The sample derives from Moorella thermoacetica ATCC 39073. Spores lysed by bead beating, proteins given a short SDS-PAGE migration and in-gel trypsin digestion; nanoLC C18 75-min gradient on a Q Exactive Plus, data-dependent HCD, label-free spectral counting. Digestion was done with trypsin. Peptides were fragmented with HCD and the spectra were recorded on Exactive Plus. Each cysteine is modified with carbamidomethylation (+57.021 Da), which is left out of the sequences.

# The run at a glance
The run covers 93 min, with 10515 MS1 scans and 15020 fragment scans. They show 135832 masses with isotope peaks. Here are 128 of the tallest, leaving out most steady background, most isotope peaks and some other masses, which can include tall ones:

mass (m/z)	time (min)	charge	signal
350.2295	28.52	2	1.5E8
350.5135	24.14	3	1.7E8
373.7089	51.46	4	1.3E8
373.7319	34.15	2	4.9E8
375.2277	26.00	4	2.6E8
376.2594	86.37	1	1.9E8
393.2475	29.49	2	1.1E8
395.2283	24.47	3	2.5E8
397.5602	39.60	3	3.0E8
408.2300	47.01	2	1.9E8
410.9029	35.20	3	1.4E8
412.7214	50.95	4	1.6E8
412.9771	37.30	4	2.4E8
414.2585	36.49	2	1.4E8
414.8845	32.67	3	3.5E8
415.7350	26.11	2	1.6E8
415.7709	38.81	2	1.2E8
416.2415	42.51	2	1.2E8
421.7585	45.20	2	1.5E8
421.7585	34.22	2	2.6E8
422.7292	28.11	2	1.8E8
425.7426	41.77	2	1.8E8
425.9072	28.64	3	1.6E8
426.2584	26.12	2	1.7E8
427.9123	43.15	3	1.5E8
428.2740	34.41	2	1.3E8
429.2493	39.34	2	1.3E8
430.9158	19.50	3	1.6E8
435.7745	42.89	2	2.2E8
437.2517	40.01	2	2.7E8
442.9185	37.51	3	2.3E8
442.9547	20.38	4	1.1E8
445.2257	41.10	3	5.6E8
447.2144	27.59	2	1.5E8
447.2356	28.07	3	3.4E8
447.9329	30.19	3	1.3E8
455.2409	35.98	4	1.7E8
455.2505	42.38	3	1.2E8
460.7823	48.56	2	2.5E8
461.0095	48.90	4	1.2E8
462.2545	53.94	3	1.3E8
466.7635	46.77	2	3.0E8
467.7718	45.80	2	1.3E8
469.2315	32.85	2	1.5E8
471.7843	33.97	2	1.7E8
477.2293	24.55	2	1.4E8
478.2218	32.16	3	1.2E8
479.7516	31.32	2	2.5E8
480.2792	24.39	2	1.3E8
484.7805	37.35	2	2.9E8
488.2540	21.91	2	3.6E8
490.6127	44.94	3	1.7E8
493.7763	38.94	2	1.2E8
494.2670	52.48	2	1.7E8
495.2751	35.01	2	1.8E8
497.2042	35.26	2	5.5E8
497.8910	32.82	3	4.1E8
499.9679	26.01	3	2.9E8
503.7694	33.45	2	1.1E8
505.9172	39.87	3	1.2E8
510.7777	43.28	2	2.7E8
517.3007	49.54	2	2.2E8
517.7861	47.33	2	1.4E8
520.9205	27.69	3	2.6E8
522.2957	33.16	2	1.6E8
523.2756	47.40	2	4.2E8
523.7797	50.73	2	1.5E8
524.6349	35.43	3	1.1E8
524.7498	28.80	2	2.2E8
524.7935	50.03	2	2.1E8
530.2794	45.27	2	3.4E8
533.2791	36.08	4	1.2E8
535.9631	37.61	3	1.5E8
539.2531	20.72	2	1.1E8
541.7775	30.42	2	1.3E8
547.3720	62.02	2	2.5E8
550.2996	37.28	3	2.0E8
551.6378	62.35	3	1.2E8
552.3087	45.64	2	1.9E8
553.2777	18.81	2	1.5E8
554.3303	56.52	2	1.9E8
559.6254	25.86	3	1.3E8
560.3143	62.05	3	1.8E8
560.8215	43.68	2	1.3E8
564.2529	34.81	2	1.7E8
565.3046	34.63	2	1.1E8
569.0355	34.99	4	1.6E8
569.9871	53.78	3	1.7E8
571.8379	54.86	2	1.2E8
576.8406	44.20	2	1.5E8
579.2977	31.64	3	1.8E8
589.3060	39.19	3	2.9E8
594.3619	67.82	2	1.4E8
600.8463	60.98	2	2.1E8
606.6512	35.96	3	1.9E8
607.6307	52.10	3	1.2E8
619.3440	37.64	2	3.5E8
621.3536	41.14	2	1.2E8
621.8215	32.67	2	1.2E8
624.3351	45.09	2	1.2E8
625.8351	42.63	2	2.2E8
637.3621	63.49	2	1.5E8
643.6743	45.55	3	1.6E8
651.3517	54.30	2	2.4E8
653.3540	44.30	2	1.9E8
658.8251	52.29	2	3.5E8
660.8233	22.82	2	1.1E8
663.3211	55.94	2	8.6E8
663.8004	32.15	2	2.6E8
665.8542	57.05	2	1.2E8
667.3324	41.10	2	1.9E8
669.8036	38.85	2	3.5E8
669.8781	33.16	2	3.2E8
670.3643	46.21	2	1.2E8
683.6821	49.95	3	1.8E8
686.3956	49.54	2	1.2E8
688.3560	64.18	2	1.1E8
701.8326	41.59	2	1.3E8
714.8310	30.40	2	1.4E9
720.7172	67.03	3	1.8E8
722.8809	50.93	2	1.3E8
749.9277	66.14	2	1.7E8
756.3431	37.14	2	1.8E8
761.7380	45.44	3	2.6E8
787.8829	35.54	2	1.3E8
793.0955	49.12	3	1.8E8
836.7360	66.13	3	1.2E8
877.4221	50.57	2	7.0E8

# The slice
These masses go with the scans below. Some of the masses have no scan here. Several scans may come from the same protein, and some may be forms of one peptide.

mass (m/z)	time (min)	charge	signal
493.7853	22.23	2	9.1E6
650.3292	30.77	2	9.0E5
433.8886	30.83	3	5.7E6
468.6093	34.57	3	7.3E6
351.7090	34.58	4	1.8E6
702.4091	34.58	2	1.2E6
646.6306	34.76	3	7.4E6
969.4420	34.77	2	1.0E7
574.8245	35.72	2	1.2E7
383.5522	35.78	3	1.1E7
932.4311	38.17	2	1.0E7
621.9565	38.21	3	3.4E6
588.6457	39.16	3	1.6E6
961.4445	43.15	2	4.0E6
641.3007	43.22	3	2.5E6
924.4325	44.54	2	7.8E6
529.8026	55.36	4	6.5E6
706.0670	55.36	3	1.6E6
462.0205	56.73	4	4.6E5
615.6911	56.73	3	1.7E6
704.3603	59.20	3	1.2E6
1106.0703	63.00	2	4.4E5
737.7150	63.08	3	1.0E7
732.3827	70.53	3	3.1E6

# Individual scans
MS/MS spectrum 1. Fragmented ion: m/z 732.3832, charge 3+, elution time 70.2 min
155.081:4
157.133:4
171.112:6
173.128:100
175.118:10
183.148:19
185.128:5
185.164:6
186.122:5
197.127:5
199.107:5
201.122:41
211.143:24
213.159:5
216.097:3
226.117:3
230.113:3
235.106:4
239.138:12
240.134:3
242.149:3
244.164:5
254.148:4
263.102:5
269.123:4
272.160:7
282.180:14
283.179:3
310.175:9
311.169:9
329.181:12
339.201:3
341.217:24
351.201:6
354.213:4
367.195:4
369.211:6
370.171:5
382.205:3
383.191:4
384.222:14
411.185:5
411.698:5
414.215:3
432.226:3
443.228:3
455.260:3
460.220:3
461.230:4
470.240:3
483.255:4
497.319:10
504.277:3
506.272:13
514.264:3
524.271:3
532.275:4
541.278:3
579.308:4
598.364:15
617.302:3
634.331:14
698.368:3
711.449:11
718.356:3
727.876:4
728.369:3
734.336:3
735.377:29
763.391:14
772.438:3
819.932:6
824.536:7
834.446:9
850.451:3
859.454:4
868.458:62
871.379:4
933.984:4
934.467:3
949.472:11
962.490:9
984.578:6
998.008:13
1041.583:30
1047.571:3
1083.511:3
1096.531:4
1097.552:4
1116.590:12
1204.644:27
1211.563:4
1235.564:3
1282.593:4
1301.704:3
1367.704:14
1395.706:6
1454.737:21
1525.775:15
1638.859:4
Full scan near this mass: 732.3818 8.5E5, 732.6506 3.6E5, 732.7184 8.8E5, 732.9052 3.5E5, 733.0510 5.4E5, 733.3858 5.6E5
Interpretation: SLAGMPLASYYGCLLTRPPK - high
Peaks accounted for:
int(LA-CO): 157.133
y3²⁺: 171.112
a2: 173.128
int(PL-CO): 183.148
int(LA): 185.128
b2: 201.122
int(PL): 211.143
int(LAG): 242.149
y2: 244.164
b3-H2O: 254.148
b3: 272.160
int(PLA): 282.180
b4-H2O: 311.169
b4: 329.181
y3: 341.217
int(PLAS): 369.211
a5: 432.226
b5: 460.220
y4: 497.319
int(PLASY): 532.275
y5: 598.364
y6: 711.449
y12²⁺: 727.876
y13²⁺: 763.391
y14²⁺: 819.932
y7: 824.536
y15-H2O²⁺: 859.454
y15²⁺: 868.458
y16²⁺: 933.984
y17²⁺: 962.490
y18²⁺: 998.008
y9: 1041.583
y10: 1204.644
b12: 1211.563
y11: 1367.704
y12: 1454.737
y13: 1525.775
y14: 1638.859

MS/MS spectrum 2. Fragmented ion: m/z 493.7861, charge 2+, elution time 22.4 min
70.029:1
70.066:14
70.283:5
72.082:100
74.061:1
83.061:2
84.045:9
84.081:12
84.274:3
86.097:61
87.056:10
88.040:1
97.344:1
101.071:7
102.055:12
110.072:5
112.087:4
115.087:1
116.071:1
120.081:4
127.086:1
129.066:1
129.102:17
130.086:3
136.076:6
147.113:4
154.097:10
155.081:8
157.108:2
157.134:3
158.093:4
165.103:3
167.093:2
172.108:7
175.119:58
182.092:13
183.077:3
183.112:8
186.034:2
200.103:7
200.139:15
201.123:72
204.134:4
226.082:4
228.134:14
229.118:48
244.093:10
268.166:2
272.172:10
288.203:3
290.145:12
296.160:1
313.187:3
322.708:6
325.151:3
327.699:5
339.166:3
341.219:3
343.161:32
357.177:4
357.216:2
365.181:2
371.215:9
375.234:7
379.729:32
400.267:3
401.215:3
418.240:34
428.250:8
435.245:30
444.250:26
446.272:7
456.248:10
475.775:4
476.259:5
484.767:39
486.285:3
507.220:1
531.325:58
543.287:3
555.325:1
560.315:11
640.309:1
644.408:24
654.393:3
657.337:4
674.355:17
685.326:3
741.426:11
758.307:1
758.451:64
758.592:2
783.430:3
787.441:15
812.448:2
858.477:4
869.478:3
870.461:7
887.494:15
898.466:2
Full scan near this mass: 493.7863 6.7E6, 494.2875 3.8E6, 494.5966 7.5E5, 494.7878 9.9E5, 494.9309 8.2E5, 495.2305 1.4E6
Interpretation: VENLIKDR - high
Peaks accounted for:
imm(V): 72.082
imm(E-H2O): 84.045
imm(K-NH3): 84.081
imm(L/I): 86.097
imm(N): 87.056
imm(D): 88.040
imm(E): 102.055
imm(R-NH3): 112.087
y1-H2O: 157.108
y1-NH3: 158.093
y1: 175.119
int(NL-CO): 200.139
a2: 201.123
int(EN-H2O): 226.082
int(NL): 228.134
b2: 229.118
int(EN): 244.093
y2: 290.145
y5²⁺: 322.708
b3-H2O: 325.151
int(ENL-H2O): 339.166
int(NLI): 341.219
b3: 343.161
int(ENL): 357.177
y6-NH3²⁺: 371.215
y6²⁺: 379.729
y3-NH3: 401.215
y3: 418.240
a4: 428.250
y7-H2O²⁺: 435.245
y7²⁺: 444.250
b4: 456.248
y4: 531.325
y5: 644.408
y6-NH3: 741.426
y6: 758.451
b7: 812.448
y7-H2O: 869.478
y7-NH3: 870.461
y7: 887.494

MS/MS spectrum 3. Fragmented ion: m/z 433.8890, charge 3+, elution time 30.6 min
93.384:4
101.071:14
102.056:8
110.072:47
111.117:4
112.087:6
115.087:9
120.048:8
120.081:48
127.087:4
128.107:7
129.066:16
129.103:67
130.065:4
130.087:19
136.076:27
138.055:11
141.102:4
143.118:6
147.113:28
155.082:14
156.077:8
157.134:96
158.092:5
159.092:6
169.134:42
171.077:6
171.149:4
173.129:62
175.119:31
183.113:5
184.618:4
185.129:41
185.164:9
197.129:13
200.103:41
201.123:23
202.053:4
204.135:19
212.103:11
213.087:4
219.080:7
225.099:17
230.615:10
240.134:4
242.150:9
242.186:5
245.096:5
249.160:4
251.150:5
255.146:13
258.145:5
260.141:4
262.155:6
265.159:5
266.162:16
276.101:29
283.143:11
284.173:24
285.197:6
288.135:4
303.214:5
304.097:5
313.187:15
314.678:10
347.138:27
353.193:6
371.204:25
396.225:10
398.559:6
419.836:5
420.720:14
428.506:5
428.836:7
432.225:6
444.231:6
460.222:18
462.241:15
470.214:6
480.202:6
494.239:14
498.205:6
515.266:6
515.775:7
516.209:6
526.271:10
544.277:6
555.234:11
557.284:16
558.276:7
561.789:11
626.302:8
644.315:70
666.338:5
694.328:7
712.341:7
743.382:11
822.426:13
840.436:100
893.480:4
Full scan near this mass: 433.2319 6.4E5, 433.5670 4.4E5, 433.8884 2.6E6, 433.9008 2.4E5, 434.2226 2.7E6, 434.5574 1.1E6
Interpretation: LAGAM(ox)PVSWSHK - high
Peaks accounted for:
imm(H): 110.072
y1-H2O: 129.103
y1-NH3: 130.087
y1: 147.113
a2: 157.134
imm(W): 159.092
b2: 185.129
int(AGA): 200.103
b3: 242.150
y2-H2O: 266.162
int(GAM(ox)): 276.101
y2: 284.173
b4: 313.187
int(AGAM(ox)): 347.138
y3-H2O: 353.193
y3: 371.204
b5-CH4SO: 396.225
y7²⁺: 420.720
a5: 432.225
b5: 460.222
y8-CH4SO²⁺: 462.241
y8²⁺: 494.239
y5-H2O: 626.302
y5: 644.315
int(PVSWSH): 694.328
b8: 743.382
y7-H2O: 822.426
y7: 840.436

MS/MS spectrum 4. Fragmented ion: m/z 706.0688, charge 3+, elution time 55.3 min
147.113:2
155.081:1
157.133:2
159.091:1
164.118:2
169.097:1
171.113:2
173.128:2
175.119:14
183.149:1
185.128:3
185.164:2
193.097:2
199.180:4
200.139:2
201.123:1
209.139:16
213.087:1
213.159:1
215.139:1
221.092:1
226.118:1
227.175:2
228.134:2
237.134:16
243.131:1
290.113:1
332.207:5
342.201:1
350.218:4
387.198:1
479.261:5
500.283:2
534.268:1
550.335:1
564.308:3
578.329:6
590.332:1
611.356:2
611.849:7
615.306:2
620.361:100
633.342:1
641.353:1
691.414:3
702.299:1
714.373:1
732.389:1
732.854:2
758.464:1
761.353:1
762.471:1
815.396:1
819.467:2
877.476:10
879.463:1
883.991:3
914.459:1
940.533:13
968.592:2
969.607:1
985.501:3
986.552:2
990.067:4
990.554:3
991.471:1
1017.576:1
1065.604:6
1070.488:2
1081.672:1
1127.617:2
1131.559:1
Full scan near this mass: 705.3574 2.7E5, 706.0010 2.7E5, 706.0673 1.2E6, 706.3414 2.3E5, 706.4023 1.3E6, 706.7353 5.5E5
Interpretation: HVIEVLADPRVENLIKDR - high
Peaks accounted for:
int(LA-CO): 157.133
y1: 175.119
int(LA): 185.128
int(VI-CO): 185.164
int(LI-CO): 199.180
int(NL-CO): 200.139
a2: 209.139
int(DP): 213.087
int(VI): 213.159
int(IE-CO): 215.139
int(LI): 227.175
int(NL): 228.134
b2: 237.134
int(IE): 243.131
b3-H2O: 332.207
int(VIE): 342.201
b3: 350.218
b4: 479.261
a5: 550.335
b5: 578.329
y10-H2O²⁺: 611.356
y10-NH3²⁺: 611.849
y10²⁺: 620.361
b6: 691.414
y14²⁺: 819.467
b8: 877.476
y15²⁺: 883.991
y16²⁺: 940.533
y17²⁺: 990.067

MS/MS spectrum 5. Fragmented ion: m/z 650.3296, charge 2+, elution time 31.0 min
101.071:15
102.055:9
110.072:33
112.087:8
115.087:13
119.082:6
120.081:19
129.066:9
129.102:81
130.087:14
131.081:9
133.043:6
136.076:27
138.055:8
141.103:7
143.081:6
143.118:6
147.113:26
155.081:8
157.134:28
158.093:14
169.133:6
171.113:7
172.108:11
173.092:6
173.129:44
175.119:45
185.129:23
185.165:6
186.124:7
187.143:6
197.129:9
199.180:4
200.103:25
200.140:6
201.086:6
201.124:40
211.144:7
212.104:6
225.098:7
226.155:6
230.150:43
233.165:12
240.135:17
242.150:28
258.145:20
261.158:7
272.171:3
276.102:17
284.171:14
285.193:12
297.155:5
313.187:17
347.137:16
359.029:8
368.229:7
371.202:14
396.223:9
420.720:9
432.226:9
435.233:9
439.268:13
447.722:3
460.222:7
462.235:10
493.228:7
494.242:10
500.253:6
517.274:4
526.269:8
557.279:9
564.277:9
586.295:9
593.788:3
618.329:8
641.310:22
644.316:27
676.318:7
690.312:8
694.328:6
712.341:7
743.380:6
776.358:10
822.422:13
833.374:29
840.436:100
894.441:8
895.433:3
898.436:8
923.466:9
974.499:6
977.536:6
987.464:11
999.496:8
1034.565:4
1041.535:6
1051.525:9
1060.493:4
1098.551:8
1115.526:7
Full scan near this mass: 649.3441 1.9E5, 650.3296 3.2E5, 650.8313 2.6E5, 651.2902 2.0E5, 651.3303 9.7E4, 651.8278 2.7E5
Same neutral mass as scan 3, at another charge and at about the same time. The peaks in common include scan 3's b8, y1, y2, y3, y5, y7, y7²⁺ and y8²⁺.
Interpretation: LAGAM(ox)PVSWSHK - high
Peaks accounted for:
imm(H): 110.072
y1-H2O: 129.102
y1-NH3: 130.087
y1: 147.113
a2: 157.134
b2: 185.129
int(AGA): 200.103
b3: 242.150
int(GAM(ox)): 276.102
y2: 284.171
a4: 285.193
b4: 313.187
int(AGAM(ox)): 347.137
y3: 371.202
b5-CH4SO: 396.223
y7²⁺: 420.720
a5: 432.226
b5: 460.222
y8²⁺: 494.242
b6: 557.279
y11²⁺: 593.788
precursor-CH4SO²⁺: 618.329
y5: 644.316
int(PVSWSH): 694.328
b8: 743.380
y7-H2O: 822.422
y7: 840.436
y8: 987.464
y10-CH4SO: 1051.525
y10: 1115.526

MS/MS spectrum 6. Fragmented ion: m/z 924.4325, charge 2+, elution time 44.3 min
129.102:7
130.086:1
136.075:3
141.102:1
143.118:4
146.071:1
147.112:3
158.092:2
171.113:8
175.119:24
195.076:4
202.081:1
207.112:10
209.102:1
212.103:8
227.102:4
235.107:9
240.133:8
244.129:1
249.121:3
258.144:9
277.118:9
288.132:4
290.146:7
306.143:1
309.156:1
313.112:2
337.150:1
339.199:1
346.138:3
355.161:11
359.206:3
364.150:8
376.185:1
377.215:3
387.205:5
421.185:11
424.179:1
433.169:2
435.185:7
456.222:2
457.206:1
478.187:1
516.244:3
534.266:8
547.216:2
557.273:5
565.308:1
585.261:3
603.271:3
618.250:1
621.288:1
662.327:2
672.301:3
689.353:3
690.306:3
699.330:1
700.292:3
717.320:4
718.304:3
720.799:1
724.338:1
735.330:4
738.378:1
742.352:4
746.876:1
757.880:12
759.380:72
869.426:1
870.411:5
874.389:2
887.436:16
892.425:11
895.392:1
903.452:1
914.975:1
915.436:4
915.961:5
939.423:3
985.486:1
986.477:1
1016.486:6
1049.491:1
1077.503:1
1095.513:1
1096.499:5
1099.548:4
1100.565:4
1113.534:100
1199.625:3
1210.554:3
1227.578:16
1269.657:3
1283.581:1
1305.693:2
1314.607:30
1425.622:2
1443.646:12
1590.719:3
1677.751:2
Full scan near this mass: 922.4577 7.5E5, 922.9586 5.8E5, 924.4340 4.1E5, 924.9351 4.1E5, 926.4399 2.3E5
Interpretation: VASFESNPEQPQLMDR - high
Peaks accounted for:
a2: 143.118
y1-NH3: 158.092
b2: 171.113
y1: 175.119
int(SN): 202.081
int(SF-CO): 207.112
int(NP): 212.103
int(PE): 227.102
int(SF): 235.107
b3-H2O: 240.133
int(FE-CO): 249.121
b3: 258.144
int(FE): 277.118
int(ASF-H2O): 288.132
y2: 290.146
int(ASF): 306.143
int(PEQ-H2O): 337.150
int(PQL): 339.199
int(SFE-H2O): 346.138
int(PEQ): 355.161
int(SFE): 364.150
b4-H2O: 387.205
y3: 421.185
int(ASFE): 435.185
b5-H2O: 516.244
y9²⁺: 557.273
b6-H2O: 603.271
b6: 621.288
y5: 662.327
b7-H2O: 717.320
b7-NH3: 718.304
b7: 735.330
y6-NH3: 742.352
y6: 759.380
y7-H2O: 869.426
y7-NH3: 870.411
y7: 887.436
y8: 1016.486
y9-NH3: 1096.499
y9: 1113.534
y10-NH3: 1210.554
y10: 1227.578
y12: 1443.646
y13: 1590.719
y14: 1677.751

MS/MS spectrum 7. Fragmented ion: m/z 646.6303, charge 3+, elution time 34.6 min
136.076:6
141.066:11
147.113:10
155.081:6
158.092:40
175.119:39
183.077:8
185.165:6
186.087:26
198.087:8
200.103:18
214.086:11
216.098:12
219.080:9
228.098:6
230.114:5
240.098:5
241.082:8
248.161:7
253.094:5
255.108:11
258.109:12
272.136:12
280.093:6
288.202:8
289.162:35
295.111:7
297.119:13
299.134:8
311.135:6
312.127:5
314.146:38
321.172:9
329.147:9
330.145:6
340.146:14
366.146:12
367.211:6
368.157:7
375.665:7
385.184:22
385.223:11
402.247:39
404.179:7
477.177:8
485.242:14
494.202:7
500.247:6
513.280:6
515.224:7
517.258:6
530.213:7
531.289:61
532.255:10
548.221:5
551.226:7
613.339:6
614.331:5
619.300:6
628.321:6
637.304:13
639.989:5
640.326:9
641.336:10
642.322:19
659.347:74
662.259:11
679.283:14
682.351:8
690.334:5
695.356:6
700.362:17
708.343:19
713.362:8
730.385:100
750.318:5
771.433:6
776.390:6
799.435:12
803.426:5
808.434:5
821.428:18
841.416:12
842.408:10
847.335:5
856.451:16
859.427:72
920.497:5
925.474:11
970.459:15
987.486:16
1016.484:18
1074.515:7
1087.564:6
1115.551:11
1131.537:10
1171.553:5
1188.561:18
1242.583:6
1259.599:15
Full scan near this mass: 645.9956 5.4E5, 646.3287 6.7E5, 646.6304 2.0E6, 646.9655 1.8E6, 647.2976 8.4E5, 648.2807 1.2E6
Interpretation: NAQAFM(ox)AGGSQEAQELNR - high
Peaks accounted for:
a2: 158.092
y1: 175.119
b2: 186.087
int(SQ-H2O): 198.087
int(AQ): 200.103
int(SQ): 216.098
int(M(ox)A): 219.080
int(QE-CO): 230.114
int(QE-H2O): 240.098
int(QE): 258.109
y2-NH3: 272.136
y2: 289.162
int(FM(ox)): 295.111
b3-NH3: 297.119
int(QEA-H2O): 311.135
b3: 314.146
y5-H2O²⁺: 321.172
int(QEA): 329.147
int(AFM(ox)): 366.146
b4-NH3: 368.157
b4: 385.184
y3-NH3: 385.223
y3: 402.247
y8-H2O²⁺: 485.242
y4-H2O: 513.280
b5-NH3: 515.224
y4: 531.289
b5: 532.255
y5-H2O: 641.336
y5-NH3: 642.322
y5: 659.347
b6-NH3: 662.259
b6: 679.283
y6-NH3: 713.362
y6: 730.385
b7: 750.318
y7-H2O: 841.416
y7-NH3: 842.408
b9-NH3: 847.335
y7: 859.427
y8-NH3: 970.459
y8: 987.486
y9: 1074.515
y10: 1131.537
y11: 1188.561
y12: 1259.599

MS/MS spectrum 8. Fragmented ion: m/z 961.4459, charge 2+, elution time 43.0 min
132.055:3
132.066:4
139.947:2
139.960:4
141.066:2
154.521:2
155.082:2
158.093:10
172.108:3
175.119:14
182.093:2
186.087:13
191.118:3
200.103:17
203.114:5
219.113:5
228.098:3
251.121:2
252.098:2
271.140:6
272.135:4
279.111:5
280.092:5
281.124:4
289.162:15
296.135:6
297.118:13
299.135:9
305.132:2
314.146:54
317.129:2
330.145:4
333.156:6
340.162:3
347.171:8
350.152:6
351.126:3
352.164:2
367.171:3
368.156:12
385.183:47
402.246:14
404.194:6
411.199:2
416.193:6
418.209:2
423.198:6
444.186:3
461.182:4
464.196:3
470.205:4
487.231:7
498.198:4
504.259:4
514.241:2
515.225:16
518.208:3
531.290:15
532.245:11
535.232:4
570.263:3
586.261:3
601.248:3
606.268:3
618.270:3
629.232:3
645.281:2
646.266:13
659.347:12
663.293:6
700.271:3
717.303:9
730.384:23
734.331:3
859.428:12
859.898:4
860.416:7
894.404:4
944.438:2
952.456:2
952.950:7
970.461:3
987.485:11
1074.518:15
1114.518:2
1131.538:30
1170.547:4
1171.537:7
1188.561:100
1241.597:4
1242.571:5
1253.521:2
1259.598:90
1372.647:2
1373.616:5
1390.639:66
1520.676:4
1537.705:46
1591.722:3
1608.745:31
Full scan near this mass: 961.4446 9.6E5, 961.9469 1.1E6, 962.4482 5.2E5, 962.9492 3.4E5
Compared with scan 7, the neutral mass is about 15.99 Da lighter. The peaks in common include that scan's y5, y6, y7, y8, y9, y10, y11 and y12. Shifted by that mass: that scan's b6 to 663.293, b7 to 734.331.
Interpretation: NAQAFMAGGSQEAQELNR - high
Peaks accounted for:
a2: 158.093
int(AQ-CO): 172.108
y1: 175.119
b2: 186.087
int(AF-CO): 191.118
int(AQ): 200.103
int(AF): 219.113
int(AQA): 271.140
y2-NH3: 272.135
y2: 289.162
b3-H2O: 296.135
b3-NH3: 297.118
b3: 314.146
int(MAGG): 317.129
int(QAF): 347.171
int(AFM): 350.152
b4-H2O: 367.171
b4-NH3: 368.156
b4: 385.183
y3: 402.246
int(AQAF): 418.209
b5-H2O: 514.241
b5-NH3: 515.225
y4: 531.290
b6-H2O: 645.281
b6-NH3: 646.266
y5: 659.347
b6: 663.293
b7-NH3: 717.303
y6: 730.384
b7: 734.331
y7: 859.428
y16-H2O²⁺: 859.898
y8-NH3: 970.461
y8: 987.485
y9: 1074.518
y10-NH3: 1114.518
y10: 1131.538
y11-H2O: 1170.547
y11-NH3: 1171.537
y11: 1188.561
y12-H2O: 1241.597
y12-NH3: 1242.571
y12: 1259.598
y13: 1390.639
y14-NH3: 1520.676
y14: 1537.705
y15-NH3: 1591.722
y15: 1608.745

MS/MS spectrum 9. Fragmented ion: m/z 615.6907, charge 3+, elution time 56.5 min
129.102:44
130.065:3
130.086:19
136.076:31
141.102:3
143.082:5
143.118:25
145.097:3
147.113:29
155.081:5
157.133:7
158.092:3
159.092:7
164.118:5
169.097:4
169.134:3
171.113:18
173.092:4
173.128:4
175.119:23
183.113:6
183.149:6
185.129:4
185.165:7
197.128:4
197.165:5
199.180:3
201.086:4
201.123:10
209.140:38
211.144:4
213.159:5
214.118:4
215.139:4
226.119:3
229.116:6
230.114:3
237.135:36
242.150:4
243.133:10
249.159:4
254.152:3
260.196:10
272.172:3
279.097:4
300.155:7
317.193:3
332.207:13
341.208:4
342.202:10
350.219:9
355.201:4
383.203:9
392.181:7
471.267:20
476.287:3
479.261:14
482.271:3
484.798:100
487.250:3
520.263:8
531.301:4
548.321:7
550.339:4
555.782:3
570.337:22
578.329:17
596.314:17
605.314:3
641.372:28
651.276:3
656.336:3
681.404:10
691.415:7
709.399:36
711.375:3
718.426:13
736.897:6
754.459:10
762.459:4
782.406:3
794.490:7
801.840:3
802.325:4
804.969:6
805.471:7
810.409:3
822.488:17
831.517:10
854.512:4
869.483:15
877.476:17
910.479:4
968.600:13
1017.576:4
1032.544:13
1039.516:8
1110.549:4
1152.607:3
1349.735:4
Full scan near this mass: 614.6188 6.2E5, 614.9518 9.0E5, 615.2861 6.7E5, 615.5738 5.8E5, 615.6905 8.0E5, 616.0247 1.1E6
Against scan 4, this peptide measures about 271.13 Da lighter. The peaks in common include scan 4's b2, b3, b4, b5, b6 and b8. Shifted by that mass, divided by the ion's charge: scan 4's y10²⁺ to 484.798 (y8²⁺ here), y16²⁺ to 804.969 (y14²⁺ here).
Interpretation: HVIEVLADPRVENLIK - high
Peaks accounted for:
y1-H2O: 129.102
y1-NH3: 130.086
y1: 147.113
a2: 209.140
b2: 237.135
y2: 260.196
int(LAD): 300.155
b3-H2O: 332.207
int(VIE): 342.202
b3: 350.219
y8-NH3²⁺: 476.287
b4: 479.261
int(PRVE): 482.271
y8²⁺: 484.798
a5: 550.339
b5: 578.329
int(PRVEN): 596.314
b6: 691.415
int(PRVENL): 709.399
b13²⁺: 736.897
y14²⁺: 804.969
y14²⁺ isotope: 805.471
b8: 877.476

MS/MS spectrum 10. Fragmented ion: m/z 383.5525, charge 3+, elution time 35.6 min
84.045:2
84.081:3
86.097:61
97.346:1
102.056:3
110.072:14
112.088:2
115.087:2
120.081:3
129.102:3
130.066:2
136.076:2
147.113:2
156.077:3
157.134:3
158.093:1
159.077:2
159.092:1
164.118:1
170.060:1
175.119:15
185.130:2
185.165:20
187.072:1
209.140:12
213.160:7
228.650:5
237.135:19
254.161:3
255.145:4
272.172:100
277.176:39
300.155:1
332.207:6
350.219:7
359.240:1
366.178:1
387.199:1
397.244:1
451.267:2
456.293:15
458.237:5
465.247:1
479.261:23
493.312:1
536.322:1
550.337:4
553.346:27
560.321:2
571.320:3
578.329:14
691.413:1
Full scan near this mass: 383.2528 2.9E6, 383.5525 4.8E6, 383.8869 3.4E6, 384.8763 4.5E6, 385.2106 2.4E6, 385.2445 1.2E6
Against scan 9, the neutral mass is about 696.41 Da lighter. Recurring here: that scan's b2, b3, b4, b5 and b6.
Interpretation: HVIEVLADPR - high
Peaks accounted for:
imm(E-H2O): 84.045
imm(L/I): 86.097
imm(E): 102.056
imm(H): 110.072
imm(R-NH3): 112.088
int(LA-CO): 157.134
y1-NH3: 158.093
int(AD-CO): 159.077
y1: 175.119
int(LA): 185.130
int(VI-CO): 185.165
int(AD): 187.072
a2: 209.140
int(VI): 213.160
b2: 237.135
y2-H2O: 254.161
y2-NH3: 255.145
y2: 272.172
int(LAD): 300.155
b3-H2O: 332.207
b3: 350.219
y3: 387.199
a4: 451.267
y4: 458.237
b4: 479.261
a5: 550.337
b5-H2O: 560.321
y5: 571.320
b5: 578.329
b6: 691.413

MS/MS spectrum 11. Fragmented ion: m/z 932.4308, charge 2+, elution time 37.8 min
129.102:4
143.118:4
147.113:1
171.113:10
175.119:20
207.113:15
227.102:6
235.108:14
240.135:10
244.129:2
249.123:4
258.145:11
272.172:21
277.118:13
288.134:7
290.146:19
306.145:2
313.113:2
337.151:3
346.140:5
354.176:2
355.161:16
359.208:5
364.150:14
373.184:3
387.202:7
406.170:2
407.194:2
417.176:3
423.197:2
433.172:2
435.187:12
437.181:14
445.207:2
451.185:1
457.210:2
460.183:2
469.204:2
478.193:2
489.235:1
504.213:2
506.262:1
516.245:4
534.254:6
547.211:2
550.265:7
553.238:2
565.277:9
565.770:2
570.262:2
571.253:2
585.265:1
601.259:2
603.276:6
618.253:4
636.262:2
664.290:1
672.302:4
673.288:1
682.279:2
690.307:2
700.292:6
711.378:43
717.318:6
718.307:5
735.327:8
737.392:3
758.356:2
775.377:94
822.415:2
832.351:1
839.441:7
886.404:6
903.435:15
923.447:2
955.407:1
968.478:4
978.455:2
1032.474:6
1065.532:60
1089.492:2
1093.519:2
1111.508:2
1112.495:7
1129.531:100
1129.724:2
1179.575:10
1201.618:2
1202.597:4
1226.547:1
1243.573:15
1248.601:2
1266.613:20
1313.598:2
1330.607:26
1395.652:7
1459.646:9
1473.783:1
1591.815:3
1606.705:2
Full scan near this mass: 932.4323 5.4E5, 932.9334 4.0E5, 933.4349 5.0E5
Relative to scan 6, the neutral mass is about 16.00 Da heavier. Shared peaks include that scan's b2, b3, b7, y1 and y2. Moved by the same mass: scan 6's y3 to 437.181, y6 to 775.377, y7 to 903.435, y8 to 1032.474, y9 to 1129.531.
Interpretation: VASFESNPEQPQLM(ox)DR - high
Peaks accounted for:
a2: 143.118
b2: 171.113
y1: 175.119
int(SF-CO): 207.113
int(PE): 227.102
int(SF): 235.108
b3-H2O: 240.135
int(FE-CO): 249.123
b3: 258.145
int(FE): 277.118
int(ASF-H2O): 288.134
y2: 290.146
int(ASF): 306.145
int(PEQ-H2O): 337.151
int(SFE-H2O): 346.140
int(QPQ): 354.176
int(PEQ): 355.161
int(SFE): 364.150
y3-CH4SO: 373.184
b4-H2O: 387.202
int(ASFE): 435.187
y3: 437.181
int(SFES): 451.185
int(NPEQ): 469.204
int(FESN): 478.193
int(QLM(ox)D): 504.213
a5: 506.262
b5-H2O: 516.245
b5: 534.254
y4: 550.265
b6-H2O: 603.276
y6-CH4SO: 711.378
b7-H2O: 717.318
b7-NH3: 718.307
b7: 735.327
y6-NH3: 758.356
y6: 775.377
y7-CH4SO: 839.441
y7-NH3: 886.404
y7: 903.435
y8-CH4SO: 968.478
y8: 1032.474
y9-CH4SO: 1065.532
b10: 1089.492
y9-NH3: 1112.495
y9: 1129.531
y10-CH4SO: 1179.575
y10-NH3: 1226.547
y10: 1243.573
y11-CH4SO: 1266.613
y11: 1330.607
y12-CH4SO: 1395.652
y12: 1459.646
y13: 1606.705

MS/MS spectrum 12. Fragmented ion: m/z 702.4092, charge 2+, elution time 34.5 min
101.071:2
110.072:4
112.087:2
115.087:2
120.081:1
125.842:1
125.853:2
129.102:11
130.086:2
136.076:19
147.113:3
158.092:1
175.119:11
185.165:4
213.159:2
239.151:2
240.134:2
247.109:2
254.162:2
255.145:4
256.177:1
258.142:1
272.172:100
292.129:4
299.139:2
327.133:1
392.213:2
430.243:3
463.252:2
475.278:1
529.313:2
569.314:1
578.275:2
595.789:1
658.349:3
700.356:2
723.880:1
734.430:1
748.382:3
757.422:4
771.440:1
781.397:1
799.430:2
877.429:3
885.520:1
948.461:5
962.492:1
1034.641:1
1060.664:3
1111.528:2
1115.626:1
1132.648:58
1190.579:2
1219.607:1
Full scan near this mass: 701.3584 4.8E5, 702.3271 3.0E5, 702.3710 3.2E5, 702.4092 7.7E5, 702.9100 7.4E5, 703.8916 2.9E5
Against scan 10, this peptide measures about 255.17 Da heavier. Recurring here: scan 10's y1 and y2. Shifted by that mass: scan 10's b4 to 734.430 (b6 here).
Interpretation: VRHVIEVLADPR - fairly high
Peaks accounted for:
imm(H): 110.072
imm(R-NH3): 112.087
y1-NH3: 158.092
y1: 175.119
int(VI-CO): 185.165
int(VI): 213.159
b2-NH3: 239.151
y2-H2O: 254.162
y2-NH3: 255.145
b2: 256.177
y2: 272.172
b4-NH3: 475.278
b6: 734.430
y7: 799.430
b10-NH3: 1115.626
b10: 1132.648

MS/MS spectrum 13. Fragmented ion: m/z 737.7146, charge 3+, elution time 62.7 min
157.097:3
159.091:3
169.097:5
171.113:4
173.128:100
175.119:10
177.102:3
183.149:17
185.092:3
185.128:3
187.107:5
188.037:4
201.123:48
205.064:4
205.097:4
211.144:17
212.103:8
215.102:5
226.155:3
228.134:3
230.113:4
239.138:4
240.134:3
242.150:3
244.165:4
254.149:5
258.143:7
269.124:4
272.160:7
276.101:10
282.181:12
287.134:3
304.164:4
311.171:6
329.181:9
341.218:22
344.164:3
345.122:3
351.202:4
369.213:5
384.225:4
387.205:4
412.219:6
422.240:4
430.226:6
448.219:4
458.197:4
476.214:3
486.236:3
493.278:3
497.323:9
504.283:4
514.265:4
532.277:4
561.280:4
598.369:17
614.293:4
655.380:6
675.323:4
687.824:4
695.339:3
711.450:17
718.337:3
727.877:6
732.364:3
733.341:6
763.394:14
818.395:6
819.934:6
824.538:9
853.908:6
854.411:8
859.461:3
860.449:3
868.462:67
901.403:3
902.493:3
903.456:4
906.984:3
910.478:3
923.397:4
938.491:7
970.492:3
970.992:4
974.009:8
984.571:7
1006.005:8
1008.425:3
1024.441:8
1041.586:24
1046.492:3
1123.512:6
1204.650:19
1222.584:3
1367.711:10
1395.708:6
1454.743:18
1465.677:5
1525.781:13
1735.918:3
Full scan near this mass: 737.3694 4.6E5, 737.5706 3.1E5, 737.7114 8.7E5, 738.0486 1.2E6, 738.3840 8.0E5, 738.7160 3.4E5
Against scan 1, the neutral mass is about 15.99 Da heavier. Recurring here: scan 1's y10, y11, y12, y12²⁺, y13, y13²⁺, y14²⁺ and y15²⁺. Shifted by that mass, divided by the ion's charge: that scan's b5 to 476.214, y17²⁺ to 970.492, y18²⁺ to 1006.005.
Interpretation: SLAGM(ox)PLASYYGCLLTRPPK - high
Peaks accounted for:
y3²⁺: 171.113
a2: 173.128
int(PL-CO): 183.149
int(LA): 185.128
b2: 201.123
int(GM(ox)): 205.064
int(PL): 211.144
y2-H2O: 226.155
int(LAG): 242.150
y2: 244.165
b3-H2O: 254.149
b3: 272.160
int(AGM(ox)): 276.101
int(PLA): 282.181
b4-H2O: 311.171
b4: 329.181
y3: 341.218
int(PLAS): 369.213
int(CLL): 387.205
b5-CH4SO: 412.219
a5: 448.219
b5: 476.214
y4: 497.323
int(PLASY): 532.277
y5: 598.369
int(PLASYY): 695.339
y6: 711.450
y12²⁺: 727.877
y13²⁺: 763.394
y14²⁺: 819.934
y7: 824.538
y15-H2O²⁺: 859.461
y15²⁺: 868.462
y17-CH4SO²⁺: 938.491
y17²⁺: 970.492
y17²⁺ isotope: 970.992
y18-CH4SO²⁺: 974.009
y8: 984.571
y18²⁺: 1006.005
y9: 1041.586
y10: 1204.650
y11: 1367.711
y12: 1454.743
y13: 1525.781
y15: 1735.918

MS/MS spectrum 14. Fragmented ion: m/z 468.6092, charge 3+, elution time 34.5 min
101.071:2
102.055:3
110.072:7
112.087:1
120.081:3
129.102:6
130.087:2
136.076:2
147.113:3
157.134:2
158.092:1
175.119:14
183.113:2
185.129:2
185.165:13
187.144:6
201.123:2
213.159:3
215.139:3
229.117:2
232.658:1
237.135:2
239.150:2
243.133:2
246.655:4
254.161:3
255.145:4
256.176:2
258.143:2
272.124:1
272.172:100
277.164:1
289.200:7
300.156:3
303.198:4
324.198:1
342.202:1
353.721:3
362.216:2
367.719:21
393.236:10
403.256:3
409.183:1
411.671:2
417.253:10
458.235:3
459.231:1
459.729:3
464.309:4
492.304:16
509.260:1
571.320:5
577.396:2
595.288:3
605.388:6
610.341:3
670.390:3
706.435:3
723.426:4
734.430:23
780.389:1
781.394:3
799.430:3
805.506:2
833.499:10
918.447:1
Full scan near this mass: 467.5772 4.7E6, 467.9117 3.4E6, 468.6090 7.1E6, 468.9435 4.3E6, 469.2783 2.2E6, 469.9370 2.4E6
Same neutral mass as scan 12, at another charge and at about the same time. Recurring here: that scan's b2, b6, y1, y2 and y7.
Interpretation: VRHVIEVLADPR - high
Peaks accounted for:
imm(E): 102.055
imm(H): 110.072
imm(R-NH3): 112.087
b2-NH3²⁺: 120.081
int(LA-CO): 157.134
y1-NH3: 158.092
y1: 175.119
int(LA): 185.129
int(VI-CO): 185.165
int(EV-CO): 201.123
int(VI): 213.159
int(IE-CO): 215.139
int(EV): 229.117
int(HV): 237.135
b2-NH3: 239.150
int(IE): 243.133
b4²⁺: 246.655
y2-H2O: 254.161
y2-NH3: 255.145
b2: 256.176
y2: 272.172
int(LAD): 300.156
b5²⁺: 303.198
int(VIE): 342.202
b6²⁺: 367.719
b3: 393.236
b7²⁺: 417.253
y4: 458.235
a4: 464.309
b4: 492.304
y5: 571.320
a5: 577.396
b5: 605.388
y6: 670.390
a6: 706.435
b6: 734.430
y7: 799.430
a7: 805.506
b7: 833.499

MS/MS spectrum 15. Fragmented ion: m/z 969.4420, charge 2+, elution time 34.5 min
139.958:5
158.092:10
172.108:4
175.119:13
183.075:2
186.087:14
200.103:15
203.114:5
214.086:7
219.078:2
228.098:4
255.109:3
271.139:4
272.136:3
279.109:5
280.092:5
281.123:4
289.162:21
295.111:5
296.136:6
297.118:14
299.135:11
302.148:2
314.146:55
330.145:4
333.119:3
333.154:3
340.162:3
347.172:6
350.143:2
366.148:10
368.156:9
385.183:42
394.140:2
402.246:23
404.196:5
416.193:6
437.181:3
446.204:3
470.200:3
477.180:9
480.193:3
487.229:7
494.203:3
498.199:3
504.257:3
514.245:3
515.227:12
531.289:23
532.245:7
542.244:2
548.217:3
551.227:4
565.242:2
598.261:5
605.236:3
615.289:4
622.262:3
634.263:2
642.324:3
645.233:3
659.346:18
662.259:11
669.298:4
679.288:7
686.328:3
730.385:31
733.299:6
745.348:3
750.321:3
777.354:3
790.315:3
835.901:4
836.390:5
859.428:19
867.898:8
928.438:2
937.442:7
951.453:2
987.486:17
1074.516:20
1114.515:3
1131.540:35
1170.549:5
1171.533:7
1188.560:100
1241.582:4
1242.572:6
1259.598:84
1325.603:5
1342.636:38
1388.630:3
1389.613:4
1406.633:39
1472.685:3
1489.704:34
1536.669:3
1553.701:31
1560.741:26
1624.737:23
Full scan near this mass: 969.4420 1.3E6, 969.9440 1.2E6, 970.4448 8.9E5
Same neutral mass as scan 7, in a different charge state and at about the same time. The peaks in common include scan 7's y5, y6, y7, y8, y9, y10, y11 and y12.
Interpretation: NAQAFM(ox)AGGSQEAQELNR - high
Peaks accounted for:
a2: 158.092
int(AQ-CO): 172.108
y1: 175.119
b2: 186.087
int(AQ): 200.103
int(M(ox)A): 219.078
int(AQA): 271.139
y2-NH3: 272.136
y2: 289.162
int(FM(ox)): 295.111
b3-H2O: 296.136
b3-NH3: 297.118
b3: 314.146
int(QAF): 347.172
int(AFM(ox)): 366.148
b4-NH3: 368.156
b4: 385.183
y3: 402.246
int(QAFM(ox)): 494.203
b5-H2O: 514.245
b5-NH3: 515.227
y4: 531.289
b6-CH4SO: 615.289
y5-NH3: 642.324
y5: 659.346
b6-NH3: 662.259
b6: 679.288
b7-CH4SO: 686.328
y6: 730.385
b7-NH3: 733.299
b7: 750.321
y14²⁺: 777.354
b8-NH3: 790.315
y7: 859.428
y16-H2O²⁺: 867.898
precursor-CH4SO²⁺: 937.442
y8: 987.486
y9: 1074.516
y10-NH3: 1114.515
y10: 1131.540
y11-H2O: 1170.549
y11-NH3: 1171.533
y11: 1188.560
y12-H2O: 1241.582
y12-NH3: 1242.572
y12: 1259.598
y13-CH4SO: 1342.636
y13-H2O: 1388.630
y13: 1406.633
y14-CH4SO: 1489.704
y14: 1553.701
y15-CH4SO: 1560.741
y15: 1624.737

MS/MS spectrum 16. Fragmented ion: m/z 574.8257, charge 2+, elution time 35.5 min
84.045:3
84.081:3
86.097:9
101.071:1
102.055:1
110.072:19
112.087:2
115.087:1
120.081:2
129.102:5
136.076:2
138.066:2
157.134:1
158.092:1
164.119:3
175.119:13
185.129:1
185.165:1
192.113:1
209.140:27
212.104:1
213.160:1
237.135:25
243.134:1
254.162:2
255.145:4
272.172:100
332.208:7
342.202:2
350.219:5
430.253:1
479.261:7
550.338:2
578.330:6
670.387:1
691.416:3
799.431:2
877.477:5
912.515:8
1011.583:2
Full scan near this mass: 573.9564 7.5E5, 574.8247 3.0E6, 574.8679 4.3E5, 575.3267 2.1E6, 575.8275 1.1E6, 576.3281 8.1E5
Same neutral mass as scan 10, in a different charge state and at about the same time. The peaks in common include that scan's b2, b3, b4, b5, b6, y1 and y2.
Interpretation: HVIEVLADPR - high
Peaks accounted for:
imm(E-H2O): 84.045
imm(L/I): 86.097
imm(E): 102.055
imm(H): 110.072
imm(R-NH3): 112.087
int(LA-CO): 157.134
y1-NH3: 158.092
y1: 175.119
int(LA): 185.129
int(VI-CO): 185.165
a2: 209.140
int(VI): 213.160
b2: 237.135
int(IE): 243.134
y2-H2O: 254.162
y2-NH3: 255.145
y2: 272.172
b3-H2O: 332.208
int(VIE): 342.202
b3: 350.219
b4: 479.261
a5: 550.338
b5: 578.330
y6: 670.387
b6: 691.416
y7: 799.431
b8: 877.477
y8: 912.515
y9: 1011.583

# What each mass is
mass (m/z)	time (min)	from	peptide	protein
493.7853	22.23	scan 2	VENLIKDR	Cysteine-rich domain-containing protein (Q2RJ80)
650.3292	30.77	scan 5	LAGAM(ox)PVSWSHK	Cysteine-rich domain-containing protein (Q2RJ80)
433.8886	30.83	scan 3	LAGAM(ox)PVSWSHK	Cysteine-rich domain-containing protein (Q2RJ80)
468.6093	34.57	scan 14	VRHVIEVLADPR	Cysteine-rich domain-containing protein (Q2RJ80)
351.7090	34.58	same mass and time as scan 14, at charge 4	VRHVIEVLADPR	Cysteine-rich domain-containing protein (Q2RJ80)
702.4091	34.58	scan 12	VRHVIEVLADPR	Cysteine-rich domain-containing protein (Q2RJ80)
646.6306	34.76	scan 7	NAQAFM(ox)AGGSQEAQELNR	Cysteine-rich domain-containing protein (Q2RJ80)
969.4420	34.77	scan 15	NAQAFM(ox)AGGSQEAQELNR	Cysteine-rich domain-containing protein (Q2RJ80)
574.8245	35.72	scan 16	HVIEVLADPR	Cysteine-rich domain-containing protein (Q2RJ80)
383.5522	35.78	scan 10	HVIEVLADPR	Cysteine-rich domain-containing protein (Q2RJ80)
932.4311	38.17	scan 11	VASFESNPEQPQLM(ox)DR	Cysteine-rich domain-containing protein (Q2RJ80)
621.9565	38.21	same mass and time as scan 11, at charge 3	VASFESNPEQPQLM(ox)DR	Cysteine-rich domain-containing protein (Q2RJ80)
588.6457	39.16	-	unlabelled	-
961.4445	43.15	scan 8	NAQAFMAGGSQEAQELNR	Cysteine-rich domain-containing protein (Q2RJ80)
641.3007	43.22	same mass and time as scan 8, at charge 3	NAQAFMAGGSQEAQELNR	Cysteine-rich domain-containing protein (Q2RJ80)
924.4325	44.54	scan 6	VASFESNPEQPQLMDR	Cysteine-rich domain-containing protein (Q2RJ80)
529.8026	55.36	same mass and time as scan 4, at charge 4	HVIEVLADPRVENLIKDR	Cysteine-rich domain-containing protein (Q2RJ80)
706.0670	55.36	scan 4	HVIEVLADPRVENLIKDR	Cysteine-rich domain-containing protein (Q2RJ80)
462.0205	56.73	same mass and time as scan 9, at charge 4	HVIEVLADPRVENLIK	Cysteine-rich domain-containing protein (Q2RJ80)
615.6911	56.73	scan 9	HVIEVLADPRVENLIK	Cysteine-rich domain-containing protein (Q2RJ80)
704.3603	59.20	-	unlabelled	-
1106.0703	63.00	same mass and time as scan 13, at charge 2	SLAGM(ox)PLASYYGCLLTRPPK	Cysteine-rich domain-containing protein (Q2RJ80)
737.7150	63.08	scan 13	SLAGM(ox)PLASYYGCLLTRPPK	Cysteine-rich domain-containing protein (Q2RJ80)
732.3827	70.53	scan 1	SLAGMPLASYYGCLLTRPPK	Cysteine-rich domain-containing protein (Q2RJ80)

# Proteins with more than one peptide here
- Scans 1, 2, 3, 4, 5, 6, 7, 8, 9, 10, 11, 12, 13, 14, 15 and 16: 9 peptides of Cysteine-rich domain-containing protein (Moth_1195, Q2RJ80). These scans cover residues 86-103, 119-138, 142-177 and 181-192 of its 290 residues.